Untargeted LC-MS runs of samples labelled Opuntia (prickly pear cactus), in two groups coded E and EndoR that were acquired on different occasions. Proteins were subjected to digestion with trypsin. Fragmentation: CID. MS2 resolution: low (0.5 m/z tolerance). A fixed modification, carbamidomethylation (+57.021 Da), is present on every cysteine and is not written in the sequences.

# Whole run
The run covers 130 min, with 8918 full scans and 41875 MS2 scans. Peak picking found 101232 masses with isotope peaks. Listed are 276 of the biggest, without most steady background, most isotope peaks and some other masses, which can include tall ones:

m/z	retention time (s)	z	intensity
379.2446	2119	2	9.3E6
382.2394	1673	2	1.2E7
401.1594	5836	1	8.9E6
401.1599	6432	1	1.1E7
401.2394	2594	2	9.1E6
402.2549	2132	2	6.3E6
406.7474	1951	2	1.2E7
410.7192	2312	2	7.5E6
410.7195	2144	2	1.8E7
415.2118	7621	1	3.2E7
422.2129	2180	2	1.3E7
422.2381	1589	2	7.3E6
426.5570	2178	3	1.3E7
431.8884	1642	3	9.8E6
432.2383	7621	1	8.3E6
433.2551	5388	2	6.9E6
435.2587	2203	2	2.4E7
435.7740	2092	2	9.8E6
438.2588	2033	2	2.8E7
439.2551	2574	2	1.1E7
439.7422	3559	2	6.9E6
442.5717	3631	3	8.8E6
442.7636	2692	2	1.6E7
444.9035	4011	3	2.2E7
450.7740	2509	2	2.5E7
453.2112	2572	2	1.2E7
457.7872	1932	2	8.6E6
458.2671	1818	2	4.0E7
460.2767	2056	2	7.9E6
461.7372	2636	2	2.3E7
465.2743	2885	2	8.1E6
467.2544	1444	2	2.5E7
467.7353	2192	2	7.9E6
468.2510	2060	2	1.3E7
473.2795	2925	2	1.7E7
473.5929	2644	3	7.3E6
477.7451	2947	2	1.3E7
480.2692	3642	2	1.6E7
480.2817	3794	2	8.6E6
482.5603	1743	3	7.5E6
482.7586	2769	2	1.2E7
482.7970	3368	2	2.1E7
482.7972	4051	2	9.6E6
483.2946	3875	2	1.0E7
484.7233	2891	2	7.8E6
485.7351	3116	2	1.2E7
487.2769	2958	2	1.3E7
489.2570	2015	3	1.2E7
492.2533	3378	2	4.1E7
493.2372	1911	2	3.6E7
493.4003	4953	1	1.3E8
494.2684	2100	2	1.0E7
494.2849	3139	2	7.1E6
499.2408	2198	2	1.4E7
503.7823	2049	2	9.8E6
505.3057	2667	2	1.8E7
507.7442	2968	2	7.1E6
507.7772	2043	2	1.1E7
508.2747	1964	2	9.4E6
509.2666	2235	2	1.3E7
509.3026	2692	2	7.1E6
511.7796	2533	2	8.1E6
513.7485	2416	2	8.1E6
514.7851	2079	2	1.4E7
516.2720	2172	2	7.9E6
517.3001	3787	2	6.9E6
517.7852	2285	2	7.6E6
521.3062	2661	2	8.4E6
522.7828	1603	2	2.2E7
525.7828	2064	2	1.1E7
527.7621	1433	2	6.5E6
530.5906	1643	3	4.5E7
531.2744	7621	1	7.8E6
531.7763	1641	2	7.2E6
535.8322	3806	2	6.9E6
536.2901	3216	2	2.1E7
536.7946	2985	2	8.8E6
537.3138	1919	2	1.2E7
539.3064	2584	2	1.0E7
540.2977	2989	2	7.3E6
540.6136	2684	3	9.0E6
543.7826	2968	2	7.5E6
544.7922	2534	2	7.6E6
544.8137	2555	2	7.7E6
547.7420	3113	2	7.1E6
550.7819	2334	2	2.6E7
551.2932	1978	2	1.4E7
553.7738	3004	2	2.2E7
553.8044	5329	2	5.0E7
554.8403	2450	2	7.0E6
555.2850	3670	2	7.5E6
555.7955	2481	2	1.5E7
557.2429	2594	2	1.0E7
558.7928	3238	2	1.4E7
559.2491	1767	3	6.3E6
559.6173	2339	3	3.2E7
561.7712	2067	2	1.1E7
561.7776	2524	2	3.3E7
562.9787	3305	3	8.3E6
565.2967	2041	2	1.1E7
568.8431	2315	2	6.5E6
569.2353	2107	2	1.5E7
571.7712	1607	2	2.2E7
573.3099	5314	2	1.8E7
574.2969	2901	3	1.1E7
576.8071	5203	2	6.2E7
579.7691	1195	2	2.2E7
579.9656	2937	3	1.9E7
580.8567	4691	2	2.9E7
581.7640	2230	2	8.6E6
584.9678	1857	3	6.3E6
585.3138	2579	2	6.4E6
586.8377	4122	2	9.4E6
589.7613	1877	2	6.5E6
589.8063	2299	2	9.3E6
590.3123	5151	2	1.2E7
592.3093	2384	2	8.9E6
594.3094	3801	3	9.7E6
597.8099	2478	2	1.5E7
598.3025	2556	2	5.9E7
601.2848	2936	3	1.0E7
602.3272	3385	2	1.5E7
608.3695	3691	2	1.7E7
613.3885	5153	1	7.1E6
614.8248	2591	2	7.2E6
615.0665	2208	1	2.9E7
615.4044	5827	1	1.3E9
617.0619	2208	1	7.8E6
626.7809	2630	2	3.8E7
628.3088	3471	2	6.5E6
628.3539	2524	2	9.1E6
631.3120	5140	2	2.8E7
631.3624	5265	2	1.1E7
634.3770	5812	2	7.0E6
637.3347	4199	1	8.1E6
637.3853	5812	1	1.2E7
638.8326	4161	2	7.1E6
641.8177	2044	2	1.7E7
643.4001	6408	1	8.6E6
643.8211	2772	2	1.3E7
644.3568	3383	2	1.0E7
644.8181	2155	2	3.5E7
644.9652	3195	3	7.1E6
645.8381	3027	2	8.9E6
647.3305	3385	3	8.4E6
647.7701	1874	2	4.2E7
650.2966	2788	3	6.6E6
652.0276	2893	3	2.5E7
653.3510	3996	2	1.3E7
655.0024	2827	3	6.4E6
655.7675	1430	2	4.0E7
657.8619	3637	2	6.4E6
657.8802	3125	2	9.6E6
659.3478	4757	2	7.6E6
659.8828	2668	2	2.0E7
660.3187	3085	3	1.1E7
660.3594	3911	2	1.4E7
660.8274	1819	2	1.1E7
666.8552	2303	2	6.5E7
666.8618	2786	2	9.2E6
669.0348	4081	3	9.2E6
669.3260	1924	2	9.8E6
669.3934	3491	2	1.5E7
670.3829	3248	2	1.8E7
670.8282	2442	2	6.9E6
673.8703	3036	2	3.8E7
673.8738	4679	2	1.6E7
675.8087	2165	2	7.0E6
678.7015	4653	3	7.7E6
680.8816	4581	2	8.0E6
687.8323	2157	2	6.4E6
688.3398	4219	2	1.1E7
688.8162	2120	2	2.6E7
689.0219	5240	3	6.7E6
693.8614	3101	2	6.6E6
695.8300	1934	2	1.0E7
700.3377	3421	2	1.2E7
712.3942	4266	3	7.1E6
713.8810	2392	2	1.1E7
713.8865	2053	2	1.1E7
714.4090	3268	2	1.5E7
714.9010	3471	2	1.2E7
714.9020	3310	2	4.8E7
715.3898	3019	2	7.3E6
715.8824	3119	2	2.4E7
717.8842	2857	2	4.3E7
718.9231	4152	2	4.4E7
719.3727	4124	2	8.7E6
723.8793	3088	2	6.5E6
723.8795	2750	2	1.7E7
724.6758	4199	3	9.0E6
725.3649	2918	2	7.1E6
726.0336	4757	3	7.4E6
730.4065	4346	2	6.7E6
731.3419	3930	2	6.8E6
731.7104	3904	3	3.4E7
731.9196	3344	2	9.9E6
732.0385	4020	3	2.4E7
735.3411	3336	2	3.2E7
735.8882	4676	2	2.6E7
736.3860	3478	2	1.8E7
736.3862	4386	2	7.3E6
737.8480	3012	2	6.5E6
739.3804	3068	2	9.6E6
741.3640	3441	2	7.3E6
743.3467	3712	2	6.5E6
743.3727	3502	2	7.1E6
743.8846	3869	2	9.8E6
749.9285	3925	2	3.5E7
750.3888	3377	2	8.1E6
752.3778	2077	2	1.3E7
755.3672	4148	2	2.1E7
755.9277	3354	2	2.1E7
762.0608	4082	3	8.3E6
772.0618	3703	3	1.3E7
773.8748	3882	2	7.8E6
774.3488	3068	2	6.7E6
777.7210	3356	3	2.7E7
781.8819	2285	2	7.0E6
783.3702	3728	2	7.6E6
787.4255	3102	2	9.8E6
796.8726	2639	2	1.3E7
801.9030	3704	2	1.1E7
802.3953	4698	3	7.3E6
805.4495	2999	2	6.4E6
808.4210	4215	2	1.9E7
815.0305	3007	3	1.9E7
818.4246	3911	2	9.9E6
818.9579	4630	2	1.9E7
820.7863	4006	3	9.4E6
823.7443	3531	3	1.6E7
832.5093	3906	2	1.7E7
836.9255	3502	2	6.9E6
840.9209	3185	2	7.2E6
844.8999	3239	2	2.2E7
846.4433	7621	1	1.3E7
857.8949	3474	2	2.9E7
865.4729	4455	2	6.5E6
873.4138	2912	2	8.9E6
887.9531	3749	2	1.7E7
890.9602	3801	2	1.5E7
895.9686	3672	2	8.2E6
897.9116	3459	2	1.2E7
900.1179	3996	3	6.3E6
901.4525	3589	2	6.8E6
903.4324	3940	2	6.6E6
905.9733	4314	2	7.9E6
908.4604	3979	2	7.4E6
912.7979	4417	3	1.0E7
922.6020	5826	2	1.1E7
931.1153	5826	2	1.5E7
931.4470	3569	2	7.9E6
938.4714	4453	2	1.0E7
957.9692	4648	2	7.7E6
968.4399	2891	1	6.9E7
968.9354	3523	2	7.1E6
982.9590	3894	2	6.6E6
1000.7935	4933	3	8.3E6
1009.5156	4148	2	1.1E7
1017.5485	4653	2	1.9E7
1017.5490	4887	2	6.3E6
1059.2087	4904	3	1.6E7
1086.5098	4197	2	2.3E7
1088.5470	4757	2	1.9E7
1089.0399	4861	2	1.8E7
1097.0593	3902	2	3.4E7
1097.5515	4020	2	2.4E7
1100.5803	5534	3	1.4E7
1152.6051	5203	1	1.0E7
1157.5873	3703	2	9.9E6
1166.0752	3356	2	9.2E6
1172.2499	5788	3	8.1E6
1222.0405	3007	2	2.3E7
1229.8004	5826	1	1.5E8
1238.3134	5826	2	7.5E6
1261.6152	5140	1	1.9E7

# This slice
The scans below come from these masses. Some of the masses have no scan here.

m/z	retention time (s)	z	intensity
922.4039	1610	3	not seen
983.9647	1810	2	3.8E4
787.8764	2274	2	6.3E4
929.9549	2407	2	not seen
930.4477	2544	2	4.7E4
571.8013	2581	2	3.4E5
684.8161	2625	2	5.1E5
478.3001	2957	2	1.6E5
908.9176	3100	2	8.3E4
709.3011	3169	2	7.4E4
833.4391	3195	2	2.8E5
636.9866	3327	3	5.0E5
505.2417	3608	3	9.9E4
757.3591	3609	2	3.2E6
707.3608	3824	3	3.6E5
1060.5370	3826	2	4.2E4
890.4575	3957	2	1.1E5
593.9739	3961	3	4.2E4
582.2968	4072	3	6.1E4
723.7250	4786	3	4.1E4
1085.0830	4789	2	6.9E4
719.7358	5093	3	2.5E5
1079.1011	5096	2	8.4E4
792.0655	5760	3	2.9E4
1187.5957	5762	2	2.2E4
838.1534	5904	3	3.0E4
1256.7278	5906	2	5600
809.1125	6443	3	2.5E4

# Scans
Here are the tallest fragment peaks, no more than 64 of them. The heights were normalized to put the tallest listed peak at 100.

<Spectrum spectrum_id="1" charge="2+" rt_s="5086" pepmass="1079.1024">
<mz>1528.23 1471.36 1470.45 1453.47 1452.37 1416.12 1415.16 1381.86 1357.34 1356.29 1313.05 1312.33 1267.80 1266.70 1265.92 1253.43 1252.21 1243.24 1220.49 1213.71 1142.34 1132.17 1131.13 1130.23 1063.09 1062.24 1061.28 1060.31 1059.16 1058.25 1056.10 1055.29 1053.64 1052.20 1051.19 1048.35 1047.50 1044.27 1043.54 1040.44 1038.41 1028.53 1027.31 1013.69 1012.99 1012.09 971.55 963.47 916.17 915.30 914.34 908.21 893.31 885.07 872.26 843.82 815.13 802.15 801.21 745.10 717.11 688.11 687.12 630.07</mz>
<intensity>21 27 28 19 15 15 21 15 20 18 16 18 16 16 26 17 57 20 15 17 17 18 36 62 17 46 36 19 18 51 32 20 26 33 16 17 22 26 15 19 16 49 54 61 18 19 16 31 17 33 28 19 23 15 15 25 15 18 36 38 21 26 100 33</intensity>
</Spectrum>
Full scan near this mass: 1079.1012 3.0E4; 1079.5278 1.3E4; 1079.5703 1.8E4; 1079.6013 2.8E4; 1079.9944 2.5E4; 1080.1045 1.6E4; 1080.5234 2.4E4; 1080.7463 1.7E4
Ion assignments: 687.12 [y7] | 801.21 [y8 +N] | 1130.23 [y12] | 1243.24 [y13 +L] | 815.13 [b8] | 914.34 [b9 +V] | 1027.31 [b10 +L] | 1470.45 [b15] | 1055.29 [y11-18] | 1453.47 [b15-17] | 688.11 [y7 M+1] | 802.15 [y8 M+1] | 1131.13 [y12 M+1] | 1471.36 [b15 M+1]
Proposed sequence: IVAAYLLAVLGGNTNPSAGDLK
How sure: tentative, 60%
Other possibilities: anything else (tentative, 40%)

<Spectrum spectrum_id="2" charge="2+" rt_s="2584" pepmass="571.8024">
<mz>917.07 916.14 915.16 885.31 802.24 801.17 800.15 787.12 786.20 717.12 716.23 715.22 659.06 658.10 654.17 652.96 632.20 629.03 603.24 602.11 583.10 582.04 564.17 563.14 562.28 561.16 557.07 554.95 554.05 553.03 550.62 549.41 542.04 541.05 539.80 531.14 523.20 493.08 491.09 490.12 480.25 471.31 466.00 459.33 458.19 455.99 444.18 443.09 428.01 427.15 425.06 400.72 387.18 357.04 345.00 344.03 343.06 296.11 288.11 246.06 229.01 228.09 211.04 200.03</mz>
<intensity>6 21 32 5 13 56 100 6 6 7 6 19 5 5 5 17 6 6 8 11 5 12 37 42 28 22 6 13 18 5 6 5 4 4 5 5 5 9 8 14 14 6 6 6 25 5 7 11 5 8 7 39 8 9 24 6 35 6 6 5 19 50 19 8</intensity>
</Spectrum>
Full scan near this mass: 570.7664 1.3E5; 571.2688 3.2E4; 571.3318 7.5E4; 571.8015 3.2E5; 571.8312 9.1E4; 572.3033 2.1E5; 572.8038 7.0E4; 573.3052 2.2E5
Ion assignments: 246.06 [y2 +AR] | 490.12 [y4 +PF] | 561.16 [y5 +A] | 632.20 [y6 +A] | 800.15 [y8 +PA] | 400.72 [y8(2+)] | 915.16 [y9 +D] | 458.19 [y9(2+)] | 228.09 [b2 +NL] | 343.06 [b3 +D] | 582.04 [b6 +PAA] | 652.96 [b7 +A] | 211.04 [b2-17] | 493.08 [b5-18] | 200.03 [a2] | 583.10 [b6 M+1] | 801.17 [y8 M+1] | 916.14 [y9 M+1]
Proposed sequence: NLDPAAAPFAR
How sure: confident, 98%

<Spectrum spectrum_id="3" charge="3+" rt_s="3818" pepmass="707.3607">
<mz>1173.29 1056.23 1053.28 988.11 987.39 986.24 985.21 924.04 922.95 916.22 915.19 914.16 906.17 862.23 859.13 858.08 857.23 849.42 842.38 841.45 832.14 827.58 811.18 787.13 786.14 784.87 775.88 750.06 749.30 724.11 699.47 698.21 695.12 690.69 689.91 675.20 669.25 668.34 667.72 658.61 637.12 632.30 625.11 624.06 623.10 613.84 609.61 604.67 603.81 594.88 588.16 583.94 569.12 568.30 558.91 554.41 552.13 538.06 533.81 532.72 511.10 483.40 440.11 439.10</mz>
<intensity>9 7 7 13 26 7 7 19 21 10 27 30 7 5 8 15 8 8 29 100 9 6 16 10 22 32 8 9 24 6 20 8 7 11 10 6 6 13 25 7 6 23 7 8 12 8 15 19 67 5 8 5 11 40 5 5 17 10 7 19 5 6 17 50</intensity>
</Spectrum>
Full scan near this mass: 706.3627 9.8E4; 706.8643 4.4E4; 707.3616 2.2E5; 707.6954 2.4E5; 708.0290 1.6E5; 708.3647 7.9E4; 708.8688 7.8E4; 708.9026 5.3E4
Ion assignments: 439.10 [y3 +YEK] | 552.13 [y4 +L] | 623.10 [y5 +A] | 786.14 [y6 +Y] | 857.23 [y7 +A] | 985.21 [y9 +AG] | 1056.23 [y10 +A] | 613.84 [y12(2+) +AV] | 724.11 [b7] | 532.72 [b11(2+)] | 568.30 [b12(2+) +A] | 603.81 [b13(2+) +A] | 632.30 [b14(2+) +G] | 667.72 [b15(2+) +A] | 749.30 [b16(2+) +Y] | 784.87 [b17(2+) +A] | 841.45 [b18(2+) +L] | 922.95 [b19(2+) +Y] | 987.39 [b20(2+) +E] | 689.91 [y14-18(2+)] | 775.88 [b17-18(2+)] | 914.16 [y8 or b19-18(2+)] | 440.11 [y3 M+1] | 787.13 [y6 M+1]
Proposed sequence: HIEEASGLGAVAAGAYALYEK
How sure: confident, 99%

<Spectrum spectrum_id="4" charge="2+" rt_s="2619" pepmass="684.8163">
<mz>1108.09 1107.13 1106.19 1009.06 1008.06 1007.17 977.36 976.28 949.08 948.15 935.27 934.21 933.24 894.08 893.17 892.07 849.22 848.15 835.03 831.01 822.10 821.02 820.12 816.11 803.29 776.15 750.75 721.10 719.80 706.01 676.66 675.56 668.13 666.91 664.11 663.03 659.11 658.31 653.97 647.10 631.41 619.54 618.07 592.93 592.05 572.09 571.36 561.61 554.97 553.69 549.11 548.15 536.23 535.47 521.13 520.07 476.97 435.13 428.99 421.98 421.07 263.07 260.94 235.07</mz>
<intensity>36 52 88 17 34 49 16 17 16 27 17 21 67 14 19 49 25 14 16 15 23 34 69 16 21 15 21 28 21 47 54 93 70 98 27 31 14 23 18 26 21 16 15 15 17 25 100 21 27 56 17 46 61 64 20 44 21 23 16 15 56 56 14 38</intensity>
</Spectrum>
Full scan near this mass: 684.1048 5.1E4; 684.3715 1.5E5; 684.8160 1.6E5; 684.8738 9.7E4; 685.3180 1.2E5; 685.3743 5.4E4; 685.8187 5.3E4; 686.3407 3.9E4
Ion assignments: 260.94 [y2 +NK] | 421.07 [y3 +C] | 520.07 [y4 +V] | 706.01 [y5 +W] | 835.03 [y6 +E] | 892.07 [y7 +G] | 1007.17 [y8 +D] | 1106.19 [y9 +V] | 553.69 [y9(2+)] | 263.07 [b2 +YV] | 476.97 [b4 +VD] | 663.03 [b6 +GE] | 849.22 [b7 +W] | 948.15 [b8 +V] | 831.01 [b7-18] | 235.07 [a2] | 675.56 [precursor-18(2+)] | 421.98 [y3 M+1] | 521.13 [y4 M+1] | 893.17 [y7 M+1] | 949.08 [b8 M+1] | 1008.06 [y8 M+1] | 1107.13 [y9 M+1]
Proposed sequence: YVVDGEWVCNK
How sure: confident, 99%

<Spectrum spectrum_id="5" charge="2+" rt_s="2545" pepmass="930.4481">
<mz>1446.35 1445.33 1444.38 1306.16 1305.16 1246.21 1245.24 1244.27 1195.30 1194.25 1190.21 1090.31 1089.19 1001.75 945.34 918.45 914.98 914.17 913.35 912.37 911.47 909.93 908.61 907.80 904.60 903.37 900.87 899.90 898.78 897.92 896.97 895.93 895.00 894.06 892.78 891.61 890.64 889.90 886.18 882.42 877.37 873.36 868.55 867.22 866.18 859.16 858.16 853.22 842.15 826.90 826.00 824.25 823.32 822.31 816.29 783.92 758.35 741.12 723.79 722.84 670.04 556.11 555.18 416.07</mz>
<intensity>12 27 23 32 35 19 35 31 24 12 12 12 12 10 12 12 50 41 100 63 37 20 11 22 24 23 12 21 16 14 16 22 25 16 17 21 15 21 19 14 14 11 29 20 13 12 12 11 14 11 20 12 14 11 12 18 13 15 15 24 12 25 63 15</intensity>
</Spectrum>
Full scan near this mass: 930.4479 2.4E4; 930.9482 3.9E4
Ion assignments: 555.18 [y5] | 670.04 [y6 +D] | 858.16 [y8 +ST] | 945.34 [y9 +S] | 1444.38 [y14] | 722.84 [y14(2+)] | 758.35 [y15(2+) +A] | 822.31 [y16(2+) +Q] | 416.07 [b4] | 914.98 [b9] | 1089.19 [b11 +SS] | 1190.21 [b12 +T] | 1305.16 [b13 +D] | 783.92 [b8-18] | 556.11 [y5 M+1] | 1306.16 [b13 M+1]
Proposed sequence: DTQAPSN(+0.98)SLSSTDPPTLK
How sure: fairly confident, 90%

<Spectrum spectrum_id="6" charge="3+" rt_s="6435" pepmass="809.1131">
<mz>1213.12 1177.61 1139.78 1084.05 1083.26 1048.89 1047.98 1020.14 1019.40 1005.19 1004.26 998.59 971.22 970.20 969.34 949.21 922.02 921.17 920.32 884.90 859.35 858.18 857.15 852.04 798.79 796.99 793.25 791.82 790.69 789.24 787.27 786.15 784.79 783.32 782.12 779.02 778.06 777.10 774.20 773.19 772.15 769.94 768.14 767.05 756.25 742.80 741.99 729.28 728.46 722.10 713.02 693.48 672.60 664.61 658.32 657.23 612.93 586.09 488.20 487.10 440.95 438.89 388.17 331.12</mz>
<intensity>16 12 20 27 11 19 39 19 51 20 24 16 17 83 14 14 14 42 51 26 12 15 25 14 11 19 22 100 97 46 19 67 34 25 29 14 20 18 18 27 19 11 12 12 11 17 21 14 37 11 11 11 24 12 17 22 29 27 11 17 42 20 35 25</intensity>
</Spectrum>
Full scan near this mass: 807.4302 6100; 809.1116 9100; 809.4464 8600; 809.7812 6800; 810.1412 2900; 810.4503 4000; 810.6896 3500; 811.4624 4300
Ion assignments: 331.12 [y3 +ALK] | 388.17 [y4 +G] | 487.10 [y5 +V] | 586.09 [y6 +V] | 657.23 [y7 +A] | 786.15 [y8 +E] | 970.20 [y10 +IA] | 949.21 [y19(2+)] | 998.59 [y20(2+) +V] | 728.46 [b15(2+)] | 920.32 [b19(2+)] | 1019.40 [b21(2+) +VV] | 1047.98 [b22(2+) +G] | 1139.78 [b24(2+) +AL] | 784.79 [y16(2+) or b16(2+)] | 857.15 [y9 or b9] | 884.90 [b18(2+) or y18(2+)] | 1083.26 [b23(2+) or y22-18(2+)] | 787.27 [y8 M+1] | 971.22 [y10 M+1]
Proposed sequence: LGASTVEAQEGVAIEIAEAVVGALK
How sure: confident, 99%

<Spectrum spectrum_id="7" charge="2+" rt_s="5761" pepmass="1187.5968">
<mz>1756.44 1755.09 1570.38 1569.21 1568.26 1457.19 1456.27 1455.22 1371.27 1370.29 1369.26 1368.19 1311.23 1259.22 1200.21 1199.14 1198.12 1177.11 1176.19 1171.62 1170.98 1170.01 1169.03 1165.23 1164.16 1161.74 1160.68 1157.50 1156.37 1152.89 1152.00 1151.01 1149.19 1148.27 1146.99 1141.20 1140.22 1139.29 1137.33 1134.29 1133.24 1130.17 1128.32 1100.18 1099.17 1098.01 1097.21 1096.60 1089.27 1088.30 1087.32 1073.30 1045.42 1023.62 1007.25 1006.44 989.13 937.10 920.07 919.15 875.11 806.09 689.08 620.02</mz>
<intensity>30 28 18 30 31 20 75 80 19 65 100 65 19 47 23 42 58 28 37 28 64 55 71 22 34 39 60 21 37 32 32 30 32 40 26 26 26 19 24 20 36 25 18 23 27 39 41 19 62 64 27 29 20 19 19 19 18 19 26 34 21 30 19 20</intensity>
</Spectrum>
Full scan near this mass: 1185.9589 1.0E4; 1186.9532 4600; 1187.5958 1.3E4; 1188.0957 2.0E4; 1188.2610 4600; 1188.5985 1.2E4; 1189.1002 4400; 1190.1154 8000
Ion assignments: 937.10 [y8] | 1097.21 [y9 +C] | 1198.12 [y10 +T] | 1311.23 [y11 +L] | 1368.19 [y12 +G] | 1455.22 [y13 +S] | 620.02 [b5] | 806.09 [b6 +W] | 919.15 [b7 +L] | 1176.19 [b10 +SGL] | 1177.11 [b10 M+1] | 1199.14 [y10 M+1] | 1456.27 [y13 M+1]
Proposed sequence: FPVLYWLSGLTCTDENFIAK
How sure: fairly confident, 90%

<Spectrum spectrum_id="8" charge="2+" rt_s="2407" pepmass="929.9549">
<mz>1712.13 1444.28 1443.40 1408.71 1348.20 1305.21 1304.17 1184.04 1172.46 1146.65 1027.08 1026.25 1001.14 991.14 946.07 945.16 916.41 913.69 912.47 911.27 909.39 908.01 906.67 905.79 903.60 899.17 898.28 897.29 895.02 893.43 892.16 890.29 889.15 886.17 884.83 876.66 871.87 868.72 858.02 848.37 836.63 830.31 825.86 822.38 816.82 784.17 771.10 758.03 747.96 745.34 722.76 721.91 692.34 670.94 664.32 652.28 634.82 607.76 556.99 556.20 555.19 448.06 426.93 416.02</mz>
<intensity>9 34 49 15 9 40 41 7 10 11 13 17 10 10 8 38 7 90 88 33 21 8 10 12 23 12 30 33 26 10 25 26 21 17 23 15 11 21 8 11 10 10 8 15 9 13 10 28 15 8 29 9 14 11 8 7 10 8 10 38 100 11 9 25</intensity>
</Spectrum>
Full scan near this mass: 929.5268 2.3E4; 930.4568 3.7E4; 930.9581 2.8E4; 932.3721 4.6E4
Compared with scan 5, this peptide measures about 0.99 Da lighter. Shared peaks include that scan's b4, y5, y8 and y9.
Ion assignments: 555.19 [y5] | 771.10 [y7 +TD] | 858.02 [y8 +S] | 945.16 [y9 +S] | 1443.40 [y14] | 416.02 [b4] | 1001.14 [b10] | 1304.17 [b13 +STD] | 652.28 [y6-18] | 784.17 [b8-17] | 886.17 [a9] | 556.20 [y5 M+1] | 946.07 [y9 M+1] | 1305.21 [b13 M+1] | 1444.28 [y14 M+1]
Proposed sequence: DTQAPSNSLSSTDPPTLK
How sure: fairly confident, 90%

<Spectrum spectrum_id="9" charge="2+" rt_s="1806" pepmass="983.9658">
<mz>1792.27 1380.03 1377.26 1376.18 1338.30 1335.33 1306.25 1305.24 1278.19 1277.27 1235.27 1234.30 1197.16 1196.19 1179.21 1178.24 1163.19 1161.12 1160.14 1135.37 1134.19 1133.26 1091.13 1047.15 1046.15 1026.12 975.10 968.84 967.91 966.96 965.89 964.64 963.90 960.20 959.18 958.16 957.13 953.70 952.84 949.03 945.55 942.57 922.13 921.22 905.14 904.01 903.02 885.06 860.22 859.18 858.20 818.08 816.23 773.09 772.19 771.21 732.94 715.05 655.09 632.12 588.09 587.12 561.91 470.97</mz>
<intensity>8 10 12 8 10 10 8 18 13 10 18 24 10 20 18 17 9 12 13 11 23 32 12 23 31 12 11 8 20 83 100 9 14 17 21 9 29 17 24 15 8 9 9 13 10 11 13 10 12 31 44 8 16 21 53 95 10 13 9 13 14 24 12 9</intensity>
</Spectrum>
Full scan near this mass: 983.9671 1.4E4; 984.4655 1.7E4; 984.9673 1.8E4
Ion assignments: 587.12 [y5] | 771.21 [y7 +PS] | 858.20 [y8 +S] | 959.18 [y9 +T] | 1046.15 [y10 +S] | 1133.26 [y11 +S] | 1234.30 [y12 +T] | 1305.24 [y13 +A] | 818.08 [y16(2+) +EEA] | 732.94 [b8] | 921.22 [b10 +TS] | 1196.19 [b13 +STS] | 715.05 [b8-18] | 903.02 [b10-18] | 1091.13 [b12-18] | 1178.24 [b13-18] | 772.19 [y7 M+1] | 859.18 [y8 M+1] | 922.13 [b10 M+1] | 1047.15 [y10 M+1] | 1134.19 [y11 M+1] | 1197.16 [b13 M+1] | 1235.27 [y12 M+1] | 1306.25 [y13 M+1]
Proposed sequence: TSGSEEAATSSTSPSPTTLR
How sure: fairly confident, 90%

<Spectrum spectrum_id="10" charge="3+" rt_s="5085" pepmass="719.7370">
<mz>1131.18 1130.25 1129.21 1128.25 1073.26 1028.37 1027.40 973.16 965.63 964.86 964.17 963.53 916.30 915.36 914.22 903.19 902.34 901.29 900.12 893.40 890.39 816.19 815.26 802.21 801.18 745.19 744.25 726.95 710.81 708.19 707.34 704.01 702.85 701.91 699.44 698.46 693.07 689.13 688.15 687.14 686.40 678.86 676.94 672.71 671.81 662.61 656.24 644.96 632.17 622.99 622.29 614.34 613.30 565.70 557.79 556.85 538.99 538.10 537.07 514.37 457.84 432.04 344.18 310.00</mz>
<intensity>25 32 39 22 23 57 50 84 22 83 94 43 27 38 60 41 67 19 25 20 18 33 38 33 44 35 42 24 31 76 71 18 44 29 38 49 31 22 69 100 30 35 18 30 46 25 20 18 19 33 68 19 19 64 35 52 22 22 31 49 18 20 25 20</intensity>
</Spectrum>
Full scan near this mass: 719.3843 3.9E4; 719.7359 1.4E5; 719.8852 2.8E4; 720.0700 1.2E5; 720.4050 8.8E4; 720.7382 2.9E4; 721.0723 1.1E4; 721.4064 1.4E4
Ion assignments: 432.04 [y4] | 687.14 [y7 +PSA] | 344.18 [y7(2+)] | 801.18 [y8 +N] | 902.34 [y9 +T] | 1073.26 [y11 +GN] | 537.07 [y11(2+)] | 565.70 [y12(2+) +G] | 622.29 [y13(2+) +L] | 671.81 [y14(2+) +V] | 707.34 [y15(2+) +A] | 973.16 [y20(2+)] | 744.25 [b7] | 815.26 [b8 +A] | 457.84 [b9(2+) +V] | 1027.40 [b10 +L] | 678.86 [b14(2+)] | 662.61 [y14-18(2+)] | 726.95 [b15-18(2+)] | 613.30 [y13-18(2+) or b6-18] | 903.19 [y9 M+1]
Proposed sequence: IVAAYLLAVLGGNTNPSAGDLK
How sure: fairly confident, 90%

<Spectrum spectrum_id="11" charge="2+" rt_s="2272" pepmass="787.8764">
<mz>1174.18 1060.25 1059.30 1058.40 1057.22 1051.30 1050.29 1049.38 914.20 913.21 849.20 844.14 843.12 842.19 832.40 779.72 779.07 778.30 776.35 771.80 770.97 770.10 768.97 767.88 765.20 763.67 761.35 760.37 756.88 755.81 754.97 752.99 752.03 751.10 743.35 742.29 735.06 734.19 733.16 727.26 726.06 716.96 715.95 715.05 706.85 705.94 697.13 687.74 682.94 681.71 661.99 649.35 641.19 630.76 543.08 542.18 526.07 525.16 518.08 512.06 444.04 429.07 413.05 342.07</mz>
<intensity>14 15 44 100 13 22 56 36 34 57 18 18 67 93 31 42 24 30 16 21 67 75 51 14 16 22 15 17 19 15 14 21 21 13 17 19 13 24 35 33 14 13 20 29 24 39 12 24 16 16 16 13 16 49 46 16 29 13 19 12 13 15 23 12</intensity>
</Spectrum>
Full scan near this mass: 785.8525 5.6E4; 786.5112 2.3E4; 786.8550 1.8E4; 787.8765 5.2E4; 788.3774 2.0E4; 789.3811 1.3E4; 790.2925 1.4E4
Ion assignments: 518.08 [y4] | 842.19 [y7 +PNI] | 913.21 [y8 +A] | 661.99 [b7] | 733.16 [b8 +A] | 1057.22 [b11 +PNI] | 715.05 [b8-18] | 914.20 [y8 M+1]
Proposed sequence: VGDEGGFAPNIQENK
How sure: tentative, 55%
Other possibilities: anything else (tentative, 45%)

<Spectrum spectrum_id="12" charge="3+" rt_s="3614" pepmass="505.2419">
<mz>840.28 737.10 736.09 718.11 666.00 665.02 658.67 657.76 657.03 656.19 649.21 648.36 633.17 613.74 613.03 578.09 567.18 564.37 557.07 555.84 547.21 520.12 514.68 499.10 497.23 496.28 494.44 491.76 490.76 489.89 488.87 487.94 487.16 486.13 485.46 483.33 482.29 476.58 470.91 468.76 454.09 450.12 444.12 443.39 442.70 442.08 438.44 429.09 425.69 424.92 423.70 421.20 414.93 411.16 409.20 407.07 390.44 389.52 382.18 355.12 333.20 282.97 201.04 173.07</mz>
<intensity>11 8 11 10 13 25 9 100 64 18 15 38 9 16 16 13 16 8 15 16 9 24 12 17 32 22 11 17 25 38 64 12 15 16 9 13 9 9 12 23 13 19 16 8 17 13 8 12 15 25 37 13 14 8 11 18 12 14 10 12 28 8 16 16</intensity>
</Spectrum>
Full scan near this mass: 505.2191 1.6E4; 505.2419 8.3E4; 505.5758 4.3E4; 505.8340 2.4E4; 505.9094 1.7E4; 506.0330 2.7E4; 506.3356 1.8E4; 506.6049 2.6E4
Ion assignments: 450.12 [y3 +CDR] | 578.09 [y4 +Q] | 665.02 [y5 +S] | 389.52 [y6(2+) +L] | 514.68 [y8(2+) +SY] | 564.37 [y9(2+) +V] | 657.76 [y10(2+) +W] | 201.04 [b2 +SI] | 486.13 [b4 +WV] | 468.76 [b8(2+)] | 613.03 [b10(2+) +QC] | 173.07 [a2] | 666.00 [y5 M+1]
Proposed sequence: SIWVSYLSQCDR
How sure: confident, 99%

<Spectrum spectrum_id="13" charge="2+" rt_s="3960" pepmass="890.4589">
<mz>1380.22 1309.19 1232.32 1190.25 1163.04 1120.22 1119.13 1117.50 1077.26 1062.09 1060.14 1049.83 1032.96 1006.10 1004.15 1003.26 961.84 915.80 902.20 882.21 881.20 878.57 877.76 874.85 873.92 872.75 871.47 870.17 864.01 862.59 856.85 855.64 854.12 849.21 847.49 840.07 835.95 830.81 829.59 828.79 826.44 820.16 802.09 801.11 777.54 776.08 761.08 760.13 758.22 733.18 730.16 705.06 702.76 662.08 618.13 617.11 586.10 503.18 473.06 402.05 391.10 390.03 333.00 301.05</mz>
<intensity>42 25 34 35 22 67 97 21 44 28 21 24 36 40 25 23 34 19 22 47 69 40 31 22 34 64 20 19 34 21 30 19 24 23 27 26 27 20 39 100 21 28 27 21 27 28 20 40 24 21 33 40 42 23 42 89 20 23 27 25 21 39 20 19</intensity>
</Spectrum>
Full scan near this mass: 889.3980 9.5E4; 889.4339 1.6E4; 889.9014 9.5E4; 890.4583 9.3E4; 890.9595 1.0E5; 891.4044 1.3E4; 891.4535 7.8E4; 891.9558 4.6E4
Ion assignments: 333.00 [y3 +TGR] | 390.03 [y4 +G] | 503.18 [y5 +L] | 617.11 [y6 +N] | 730.16 [y7 +I] | 801.11 [y8 +A] | 902.20 [y9 +T] | 1062.09 [y10 +C] | 1119.13 [y11 +G] | 1232.32 [y12 +I] | 760.13 [y15(2+) +TAD] | 881.20 [precursor-18(2+)] | 618.13 [y6 M+1] | 1120.22 [y11 M+1]
Proposed sequence: LFTADIGCTAINLGTGR
How sure: confident, 98%

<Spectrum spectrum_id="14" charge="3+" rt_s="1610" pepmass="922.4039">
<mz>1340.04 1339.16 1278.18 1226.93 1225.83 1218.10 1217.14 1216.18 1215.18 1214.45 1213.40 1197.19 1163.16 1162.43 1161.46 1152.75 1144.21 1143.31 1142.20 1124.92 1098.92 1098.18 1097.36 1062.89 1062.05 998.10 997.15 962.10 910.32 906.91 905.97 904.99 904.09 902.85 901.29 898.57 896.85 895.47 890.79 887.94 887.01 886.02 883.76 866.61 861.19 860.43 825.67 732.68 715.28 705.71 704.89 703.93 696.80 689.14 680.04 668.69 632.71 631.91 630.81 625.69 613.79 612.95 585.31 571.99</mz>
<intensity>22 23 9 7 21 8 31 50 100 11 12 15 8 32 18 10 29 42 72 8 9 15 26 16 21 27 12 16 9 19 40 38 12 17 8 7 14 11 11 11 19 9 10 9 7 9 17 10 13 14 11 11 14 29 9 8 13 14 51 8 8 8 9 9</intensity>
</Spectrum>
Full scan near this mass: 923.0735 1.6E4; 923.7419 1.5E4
Ion assignments: 703.93 [y12(2+)] | 732.68 [y13(2+) +G] | 825.67 [y15(2+) +AD] | 962.10 [y18(2+) +ATT] | 1062.05 [y20(2+) +EA] | 1097.36 [y21(2+) +A] | 1161.46 [y22(2+) +Q] | 1197.19 [y23(2+) +A] | 1225.83 [y24(2+) +G] | 901.29 [b19(2+)]
Proposed sequence: ADEGAQAEAATTADGKPSEETQETDSR
How sure: confident, 99%

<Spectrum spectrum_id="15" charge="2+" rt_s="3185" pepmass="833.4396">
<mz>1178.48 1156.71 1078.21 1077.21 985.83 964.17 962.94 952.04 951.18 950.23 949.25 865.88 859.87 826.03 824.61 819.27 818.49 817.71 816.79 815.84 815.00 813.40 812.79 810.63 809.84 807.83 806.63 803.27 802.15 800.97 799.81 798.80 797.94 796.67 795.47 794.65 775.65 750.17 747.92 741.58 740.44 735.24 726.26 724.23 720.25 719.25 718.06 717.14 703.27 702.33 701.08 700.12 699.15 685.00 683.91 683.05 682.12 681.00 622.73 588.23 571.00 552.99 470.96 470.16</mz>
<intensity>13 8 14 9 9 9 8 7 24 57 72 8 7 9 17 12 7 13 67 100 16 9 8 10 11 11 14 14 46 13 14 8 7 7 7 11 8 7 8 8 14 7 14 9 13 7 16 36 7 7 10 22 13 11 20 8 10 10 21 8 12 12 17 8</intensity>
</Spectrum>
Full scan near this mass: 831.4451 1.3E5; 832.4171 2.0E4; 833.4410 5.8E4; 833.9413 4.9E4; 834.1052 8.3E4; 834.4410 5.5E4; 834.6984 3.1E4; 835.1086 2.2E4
Ion assignments: 949.25 [y9] | 1077.21 [y10 +Q] | 1178.48 [y11 +T] | 683.91 [y13(2+) +TS] | 740.44 [y14(2+) +I] | 717.14 [b7] | 470.16 [b5-18] | 571.00 [b6-18] | 699.15 [b7-18] | 700.12 [b7-17] | 701.08 [b7-17 M+1] | 718.06 [b7 M+1]
Proposed sequence: SVITSTQPSFTELAGK
How sure: leaning, 65%
Other possibilities: anything else (doubtful, 35%)

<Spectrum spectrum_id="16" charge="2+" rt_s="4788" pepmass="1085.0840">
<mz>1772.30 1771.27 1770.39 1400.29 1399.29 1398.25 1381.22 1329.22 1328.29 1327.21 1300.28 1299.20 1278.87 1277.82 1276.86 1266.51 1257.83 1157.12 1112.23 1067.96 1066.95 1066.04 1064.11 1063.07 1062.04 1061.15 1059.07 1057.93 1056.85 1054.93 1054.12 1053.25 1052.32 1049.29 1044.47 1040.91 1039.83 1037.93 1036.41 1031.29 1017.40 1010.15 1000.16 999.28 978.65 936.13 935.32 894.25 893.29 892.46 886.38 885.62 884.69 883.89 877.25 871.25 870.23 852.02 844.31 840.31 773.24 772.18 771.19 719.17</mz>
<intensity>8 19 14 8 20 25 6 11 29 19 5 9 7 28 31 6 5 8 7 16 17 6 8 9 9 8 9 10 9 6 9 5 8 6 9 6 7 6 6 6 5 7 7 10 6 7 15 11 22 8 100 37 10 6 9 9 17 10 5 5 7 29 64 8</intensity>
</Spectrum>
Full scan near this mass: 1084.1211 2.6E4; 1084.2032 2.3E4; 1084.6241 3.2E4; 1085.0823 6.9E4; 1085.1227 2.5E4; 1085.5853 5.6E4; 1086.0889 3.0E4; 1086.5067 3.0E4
Ion assignments: 771.19 [y7] | 870.23 [y8 +V] | 999.28 [y9 +E] | 1112.23 [y10 +L] | 886.38 [y16(2+)] | 935.32 [y17(2+) +V] | 1299.20 [b12] | 877.25 [b9-17] | 772.18 [y7 M+1] | 871.25 [y8 M+1] | 1000.16 [y9 M+1] | 1300.28 [b12 M+1]
Proposed sequence: DALVPVANNYLEVPTDLVAR
How sure: fairly confident, 90%

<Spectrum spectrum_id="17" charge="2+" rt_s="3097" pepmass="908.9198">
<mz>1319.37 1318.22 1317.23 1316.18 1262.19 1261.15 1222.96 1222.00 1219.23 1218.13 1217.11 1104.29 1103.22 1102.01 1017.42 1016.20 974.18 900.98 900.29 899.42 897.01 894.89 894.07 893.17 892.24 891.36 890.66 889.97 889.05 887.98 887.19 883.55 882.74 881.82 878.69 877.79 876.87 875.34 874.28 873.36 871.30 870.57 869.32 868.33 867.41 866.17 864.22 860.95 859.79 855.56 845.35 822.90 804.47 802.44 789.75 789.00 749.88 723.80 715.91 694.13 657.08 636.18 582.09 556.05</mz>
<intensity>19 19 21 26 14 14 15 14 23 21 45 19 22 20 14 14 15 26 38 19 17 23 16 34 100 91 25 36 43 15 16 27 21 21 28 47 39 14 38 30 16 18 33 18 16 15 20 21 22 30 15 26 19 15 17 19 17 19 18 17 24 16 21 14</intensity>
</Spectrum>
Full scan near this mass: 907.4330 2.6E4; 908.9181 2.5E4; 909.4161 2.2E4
Ion assignments: nothing assigned
Proposed sequence: not identified

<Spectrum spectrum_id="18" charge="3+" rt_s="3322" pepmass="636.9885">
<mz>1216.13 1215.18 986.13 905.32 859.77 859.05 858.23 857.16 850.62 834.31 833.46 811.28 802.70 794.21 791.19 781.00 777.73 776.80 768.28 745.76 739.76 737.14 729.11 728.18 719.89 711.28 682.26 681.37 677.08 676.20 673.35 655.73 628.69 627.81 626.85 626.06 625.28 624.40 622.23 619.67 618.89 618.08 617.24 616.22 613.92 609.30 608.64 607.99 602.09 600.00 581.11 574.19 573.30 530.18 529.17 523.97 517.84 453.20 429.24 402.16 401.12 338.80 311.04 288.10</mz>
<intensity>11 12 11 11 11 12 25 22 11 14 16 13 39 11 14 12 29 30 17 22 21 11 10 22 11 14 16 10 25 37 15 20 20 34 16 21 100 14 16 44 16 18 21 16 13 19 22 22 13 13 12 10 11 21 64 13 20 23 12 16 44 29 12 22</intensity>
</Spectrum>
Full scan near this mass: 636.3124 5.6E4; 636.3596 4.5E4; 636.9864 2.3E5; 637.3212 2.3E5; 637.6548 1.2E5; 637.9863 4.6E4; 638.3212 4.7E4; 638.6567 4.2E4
Ion assignments: 288.10 [y2 +LR] | 401.12 [y3 +I] | 529.17 [y4 +Q] | 676.20 [y5 +F] | 791.19 [y6 +D] | 905.32 [y7 +N] | 517.84 [y8(2+) +E] | 655.73 [y10(2+) +FE] | 719.89 [y11(2+) +K] | 776.80 [y12(2+) +N] | 833.46 [y13(2+) +I] | 617.24 [b10(2+)] | 811.28 [b13(2+) +FQI] | 581.11 [b5-18] | 728.18 [b6-18] | 429.24 [b7-18(2+)] | 453.20 [y7(2+) or b4-18] | 802.70 [b13-18(2+) or b13-17(2+)] | 402.16 [y3 M+1] | 530.18 [y4 M+1] | 729.11 [b6-18 M+1]
Proposed sequence: ENINKFEENDFQILR
How sure: confident, 99%

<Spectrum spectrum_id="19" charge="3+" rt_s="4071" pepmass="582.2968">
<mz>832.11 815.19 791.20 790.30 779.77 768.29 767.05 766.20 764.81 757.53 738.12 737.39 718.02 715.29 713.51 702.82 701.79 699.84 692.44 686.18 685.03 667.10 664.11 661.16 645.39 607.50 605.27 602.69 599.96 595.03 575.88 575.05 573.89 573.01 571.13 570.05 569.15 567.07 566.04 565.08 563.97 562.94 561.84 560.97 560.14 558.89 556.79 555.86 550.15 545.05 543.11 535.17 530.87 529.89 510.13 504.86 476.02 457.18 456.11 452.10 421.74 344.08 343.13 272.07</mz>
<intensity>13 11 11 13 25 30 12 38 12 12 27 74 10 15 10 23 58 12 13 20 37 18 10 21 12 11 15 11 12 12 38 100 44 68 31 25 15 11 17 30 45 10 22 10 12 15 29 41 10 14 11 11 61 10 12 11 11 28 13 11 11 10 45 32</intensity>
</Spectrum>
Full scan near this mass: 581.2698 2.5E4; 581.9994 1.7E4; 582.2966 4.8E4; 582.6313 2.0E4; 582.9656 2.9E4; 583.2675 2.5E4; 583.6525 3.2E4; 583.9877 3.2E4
Ion assignments: 272.07 [y2 +PR] | 343.13 [y3 +A] | 456.11 [y4 +L] | 421.74 [y7(2+) +QEE] | 457.18 [y8(2+) +A] | 530.87 [y9(2+) +F] | 452.10 [b8(2+)] | 645.39 [b11(2+) +QEE] | 701.79 [b12(2+) +L] | 737.39 [b13(2+) +A]
Proposed sequence: IEEALEFAQEELAPR
How sure: tentative, 50%
Other possibilities: LEEALEFAQEELAPR (tentative, 50%)
Mass alone cannot separate the I and L versions.

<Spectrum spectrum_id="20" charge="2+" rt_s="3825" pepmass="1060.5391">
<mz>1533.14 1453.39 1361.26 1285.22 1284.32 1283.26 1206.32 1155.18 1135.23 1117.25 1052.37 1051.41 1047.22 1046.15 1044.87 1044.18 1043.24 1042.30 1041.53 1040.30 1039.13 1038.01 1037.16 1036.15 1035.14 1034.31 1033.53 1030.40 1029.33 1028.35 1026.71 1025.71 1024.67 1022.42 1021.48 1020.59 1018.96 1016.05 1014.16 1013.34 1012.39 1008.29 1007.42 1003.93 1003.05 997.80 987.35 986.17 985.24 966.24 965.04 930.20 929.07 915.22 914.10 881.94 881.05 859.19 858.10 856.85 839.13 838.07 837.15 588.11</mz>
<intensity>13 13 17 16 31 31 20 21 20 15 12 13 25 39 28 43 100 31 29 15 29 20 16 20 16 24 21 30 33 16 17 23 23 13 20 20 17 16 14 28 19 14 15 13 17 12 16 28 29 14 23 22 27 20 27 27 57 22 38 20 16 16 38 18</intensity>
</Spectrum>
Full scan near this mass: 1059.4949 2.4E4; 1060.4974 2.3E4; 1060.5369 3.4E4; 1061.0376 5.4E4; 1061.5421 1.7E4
Ion assignments: 914.10 [y8] | 985.24 [y9 +A] | 1155.18 [y11 +VA] | 1283.26 [y13 +GA] | 1453.39 [y15 +GL] | 837.15 [b8] | 965.04 [b10 +GA] | 1135.23 [b12 +VA] | 1206.32 [b13 +A] | 1046.15 [b11-18] | 1117.25 [b12-18] | 1051.41 [precursor-18(2+)] | 838.07 [b8 M+1] | 915.22 [y8 M+1] | 966.24 [b10 M+1] | 1047.22 [b11-18 M+1]
Proposed sequence: HIEEASGLGAVAAGAYALYEK
How sure: fairly confident, 90%

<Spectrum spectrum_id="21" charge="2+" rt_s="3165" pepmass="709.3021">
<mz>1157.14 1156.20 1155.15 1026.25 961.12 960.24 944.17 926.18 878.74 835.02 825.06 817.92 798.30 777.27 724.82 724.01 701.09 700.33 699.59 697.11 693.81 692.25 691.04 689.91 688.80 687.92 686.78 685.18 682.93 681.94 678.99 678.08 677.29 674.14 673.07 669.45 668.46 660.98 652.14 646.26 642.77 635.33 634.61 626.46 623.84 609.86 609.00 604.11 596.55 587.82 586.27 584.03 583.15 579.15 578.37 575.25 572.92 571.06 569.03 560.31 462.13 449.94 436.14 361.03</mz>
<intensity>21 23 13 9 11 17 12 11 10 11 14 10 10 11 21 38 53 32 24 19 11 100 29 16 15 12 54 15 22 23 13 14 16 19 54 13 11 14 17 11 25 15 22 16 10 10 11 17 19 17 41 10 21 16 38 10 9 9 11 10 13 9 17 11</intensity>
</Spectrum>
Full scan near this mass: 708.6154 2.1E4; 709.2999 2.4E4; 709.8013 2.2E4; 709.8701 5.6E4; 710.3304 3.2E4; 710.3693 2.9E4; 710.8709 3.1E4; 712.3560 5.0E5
Ion assignments: 436.14 [y4] | 583.15 [y5 +F] | 926.18 [y8 +DEV] | 1156.20 [y10 +DD] | 578.37 [y10(2+)] | 652.14 [y11(2+) +M(+15.99)] | 835.02 [b7] | 700.33 [precursor-18(2+)] | 701.09 [precursor-17(2+)] | 584.03 [y5 M+1] | 1157.14 [y10 M+1]
Proposed sequence: NM(+15.99)DDDEVFAFAK
How sure: fairly confident, 90%

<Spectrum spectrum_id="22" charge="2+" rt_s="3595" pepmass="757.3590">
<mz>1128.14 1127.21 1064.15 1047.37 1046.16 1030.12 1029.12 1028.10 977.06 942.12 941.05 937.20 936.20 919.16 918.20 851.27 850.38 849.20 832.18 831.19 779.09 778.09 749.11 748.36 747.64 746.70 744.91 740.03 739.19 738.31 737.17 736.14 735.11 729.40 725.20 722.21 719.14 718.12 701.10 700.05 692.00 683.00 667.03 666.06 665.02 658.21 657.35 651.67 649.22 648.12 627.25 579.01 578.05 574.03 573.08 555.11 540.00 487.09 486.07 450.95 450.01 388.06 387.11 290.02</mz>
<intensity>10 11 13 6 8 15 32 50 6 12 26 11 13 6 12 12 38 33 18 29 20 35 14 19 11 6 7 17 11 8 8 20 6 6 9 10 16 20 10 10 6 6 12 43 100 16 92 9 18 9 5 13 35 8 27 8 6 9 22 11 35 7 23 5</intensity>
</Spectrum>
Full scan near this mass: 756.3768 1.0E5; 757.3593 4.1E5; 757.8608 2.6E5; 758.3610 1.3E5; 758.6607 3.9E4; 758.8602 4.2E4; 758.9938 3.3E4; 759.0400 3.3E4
The same neutral mass as scan 12, in a different charge state and at about the same time. Shared peaks include that scan's b4, y3, y4, y5 and y10(2+).
Ion assignments: 290.02 [y2 +DR] | 450.01 [y3 +C] | 578.05 [y4 +Q] | 665.02 [y5 +S] | 778.09 [y6 +L] | 1028.10 [y8 +SY] | 1127.21 [y9 +V] | 657.35 [y10(2+) +W] | 387.11 [b3 +SIW] | 486.07 [b4 +V] | 573.08 [b5 +S] | 736.14 [b6 +Y] | 849.20 [b7 +L] | 936.20 [b8 +S] | 555.11 [b5-18] | 718.12 [b6-18] | 831.19 [b7-18] | 918.20 [b8-18] | 648.12 [y5-17 or y10-18(2+)] | 748.36 [precursor-18(2+)] | 388.06 [b3 M+1] | 450.95 [y3 M+1] | 487.09 [b4 M+1] | 574.03 [b5 M+1] | 579.01 [y4 M+1] | 666.06 [y5 M+1] | 737.17 [b6 M+1] | 779.09 [y6 M+1] | 832.18 [b7-18 M+1] | 919.16 [b8-18 M+1] | 1029.12 [y8 M+1] | 1128.14 [y9 M+1]
Proposed sequence: SIWVSYLSQCDR
How sure: confident, 99%

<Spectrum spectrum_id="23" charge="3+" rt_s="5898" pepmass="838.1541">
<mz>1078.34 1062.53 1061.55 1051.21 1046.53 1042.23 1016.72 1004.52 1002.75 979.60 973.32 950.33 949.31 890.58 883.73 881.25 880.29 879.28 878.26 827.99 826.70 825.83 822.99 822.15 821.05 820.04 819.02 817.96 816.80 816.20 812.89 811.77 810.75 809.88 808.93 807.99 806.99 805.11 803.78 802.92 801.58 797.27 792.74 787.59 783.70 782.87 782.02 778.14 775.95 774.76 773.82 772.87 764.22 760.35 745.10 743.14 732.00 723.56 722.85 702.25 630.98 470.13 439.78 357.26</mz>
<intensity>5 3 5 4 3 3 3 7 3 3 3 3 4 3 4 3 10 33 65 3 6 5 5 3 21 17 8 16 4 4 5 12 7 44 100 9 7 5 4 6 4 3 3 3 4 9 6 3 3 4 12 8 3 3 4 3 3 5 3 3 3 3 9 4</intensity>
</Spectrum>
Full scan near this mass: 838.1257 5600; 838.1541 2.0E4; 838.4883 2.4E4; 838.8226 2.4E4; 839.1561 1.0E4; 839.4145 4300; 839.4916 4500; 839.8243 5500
Ion assignments: 357.26 [y3 +PIK] | 878.26 [y8] | 439.78 [y8(2+)] | 827.99 [y16(2+)] | 782.87 [b16(2+)] | 817.96 [b17(2+) +A] | 808.93 [b17-18(2+)] | 879.28 [y8 M+1]
Proposed sequence: FLILGGGSLLAYVSATAPPDVLPIK
How sure: fairly confident, 90%

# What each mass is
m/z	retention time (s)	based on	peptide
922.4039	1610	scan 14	ADEGAQAEAATTADGKPSEETQETDSR
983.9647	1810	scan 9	TSGSEEAATSSTSPSPTTLR
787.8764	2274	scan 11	VGDEGGFAPNIQENK (uncertain)
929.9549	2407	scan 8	DTQAPSNSLSSTDPPTLK
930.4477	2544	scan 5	DTQAPSN(+0.98)SLSSTDPPTLK
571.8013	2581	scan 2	NLDPAAAPFAR
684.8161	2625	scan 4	YVVDGEWVCNK
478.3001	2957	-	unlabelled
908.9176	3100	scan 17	unlabelled
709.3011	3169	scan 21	NM(+15.99)DDDEVFAFAK
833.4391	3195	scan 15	SVITSTQPSFTELAGK (uncertain)
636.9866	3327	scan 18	ENINKFEENDFQILR
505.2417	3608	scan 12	SIWVSYLSQCDR
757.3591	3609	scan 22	SIWVSYLSQCDR
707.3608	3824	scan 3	HIEEASGLGAVAAGAYALYEK
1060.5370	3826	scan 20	HIEEASGLGAVAAGAYALYEK
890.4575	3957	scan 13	LFTADIGCTAINLGTGR
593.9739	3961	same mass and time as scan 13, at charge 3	LFTADIGCTAINLGTGR
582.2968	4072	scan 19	IEEALEFAQEELAPR (I or L uncertain)
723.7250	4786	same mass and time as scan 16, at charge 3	DALVPVANNYLEVPTDLVAR
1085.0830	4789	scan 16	DALVPVANNYLEVPTDLVAR
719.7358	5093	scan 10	IVAAYLLAVLGGNTNPSAGDLK
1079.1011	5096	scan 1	IVAAYLLAVLGGNTNPSAGDLK (uncertain)
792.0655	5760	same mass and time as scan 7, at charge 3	FPVLYWLSGLTCTDENFIAK
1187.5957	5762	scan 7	FPVLYWLSGLTCTDENFIAK
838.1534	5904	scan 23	FLILGGGSLLAYVSATAPPDVLPIK
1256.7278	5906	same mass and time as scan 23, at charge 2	FLILGGGSLLAYVSATAPPDVLPIK
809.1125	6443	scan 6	LGASTVEAQEGVAIEIAEAVVGALK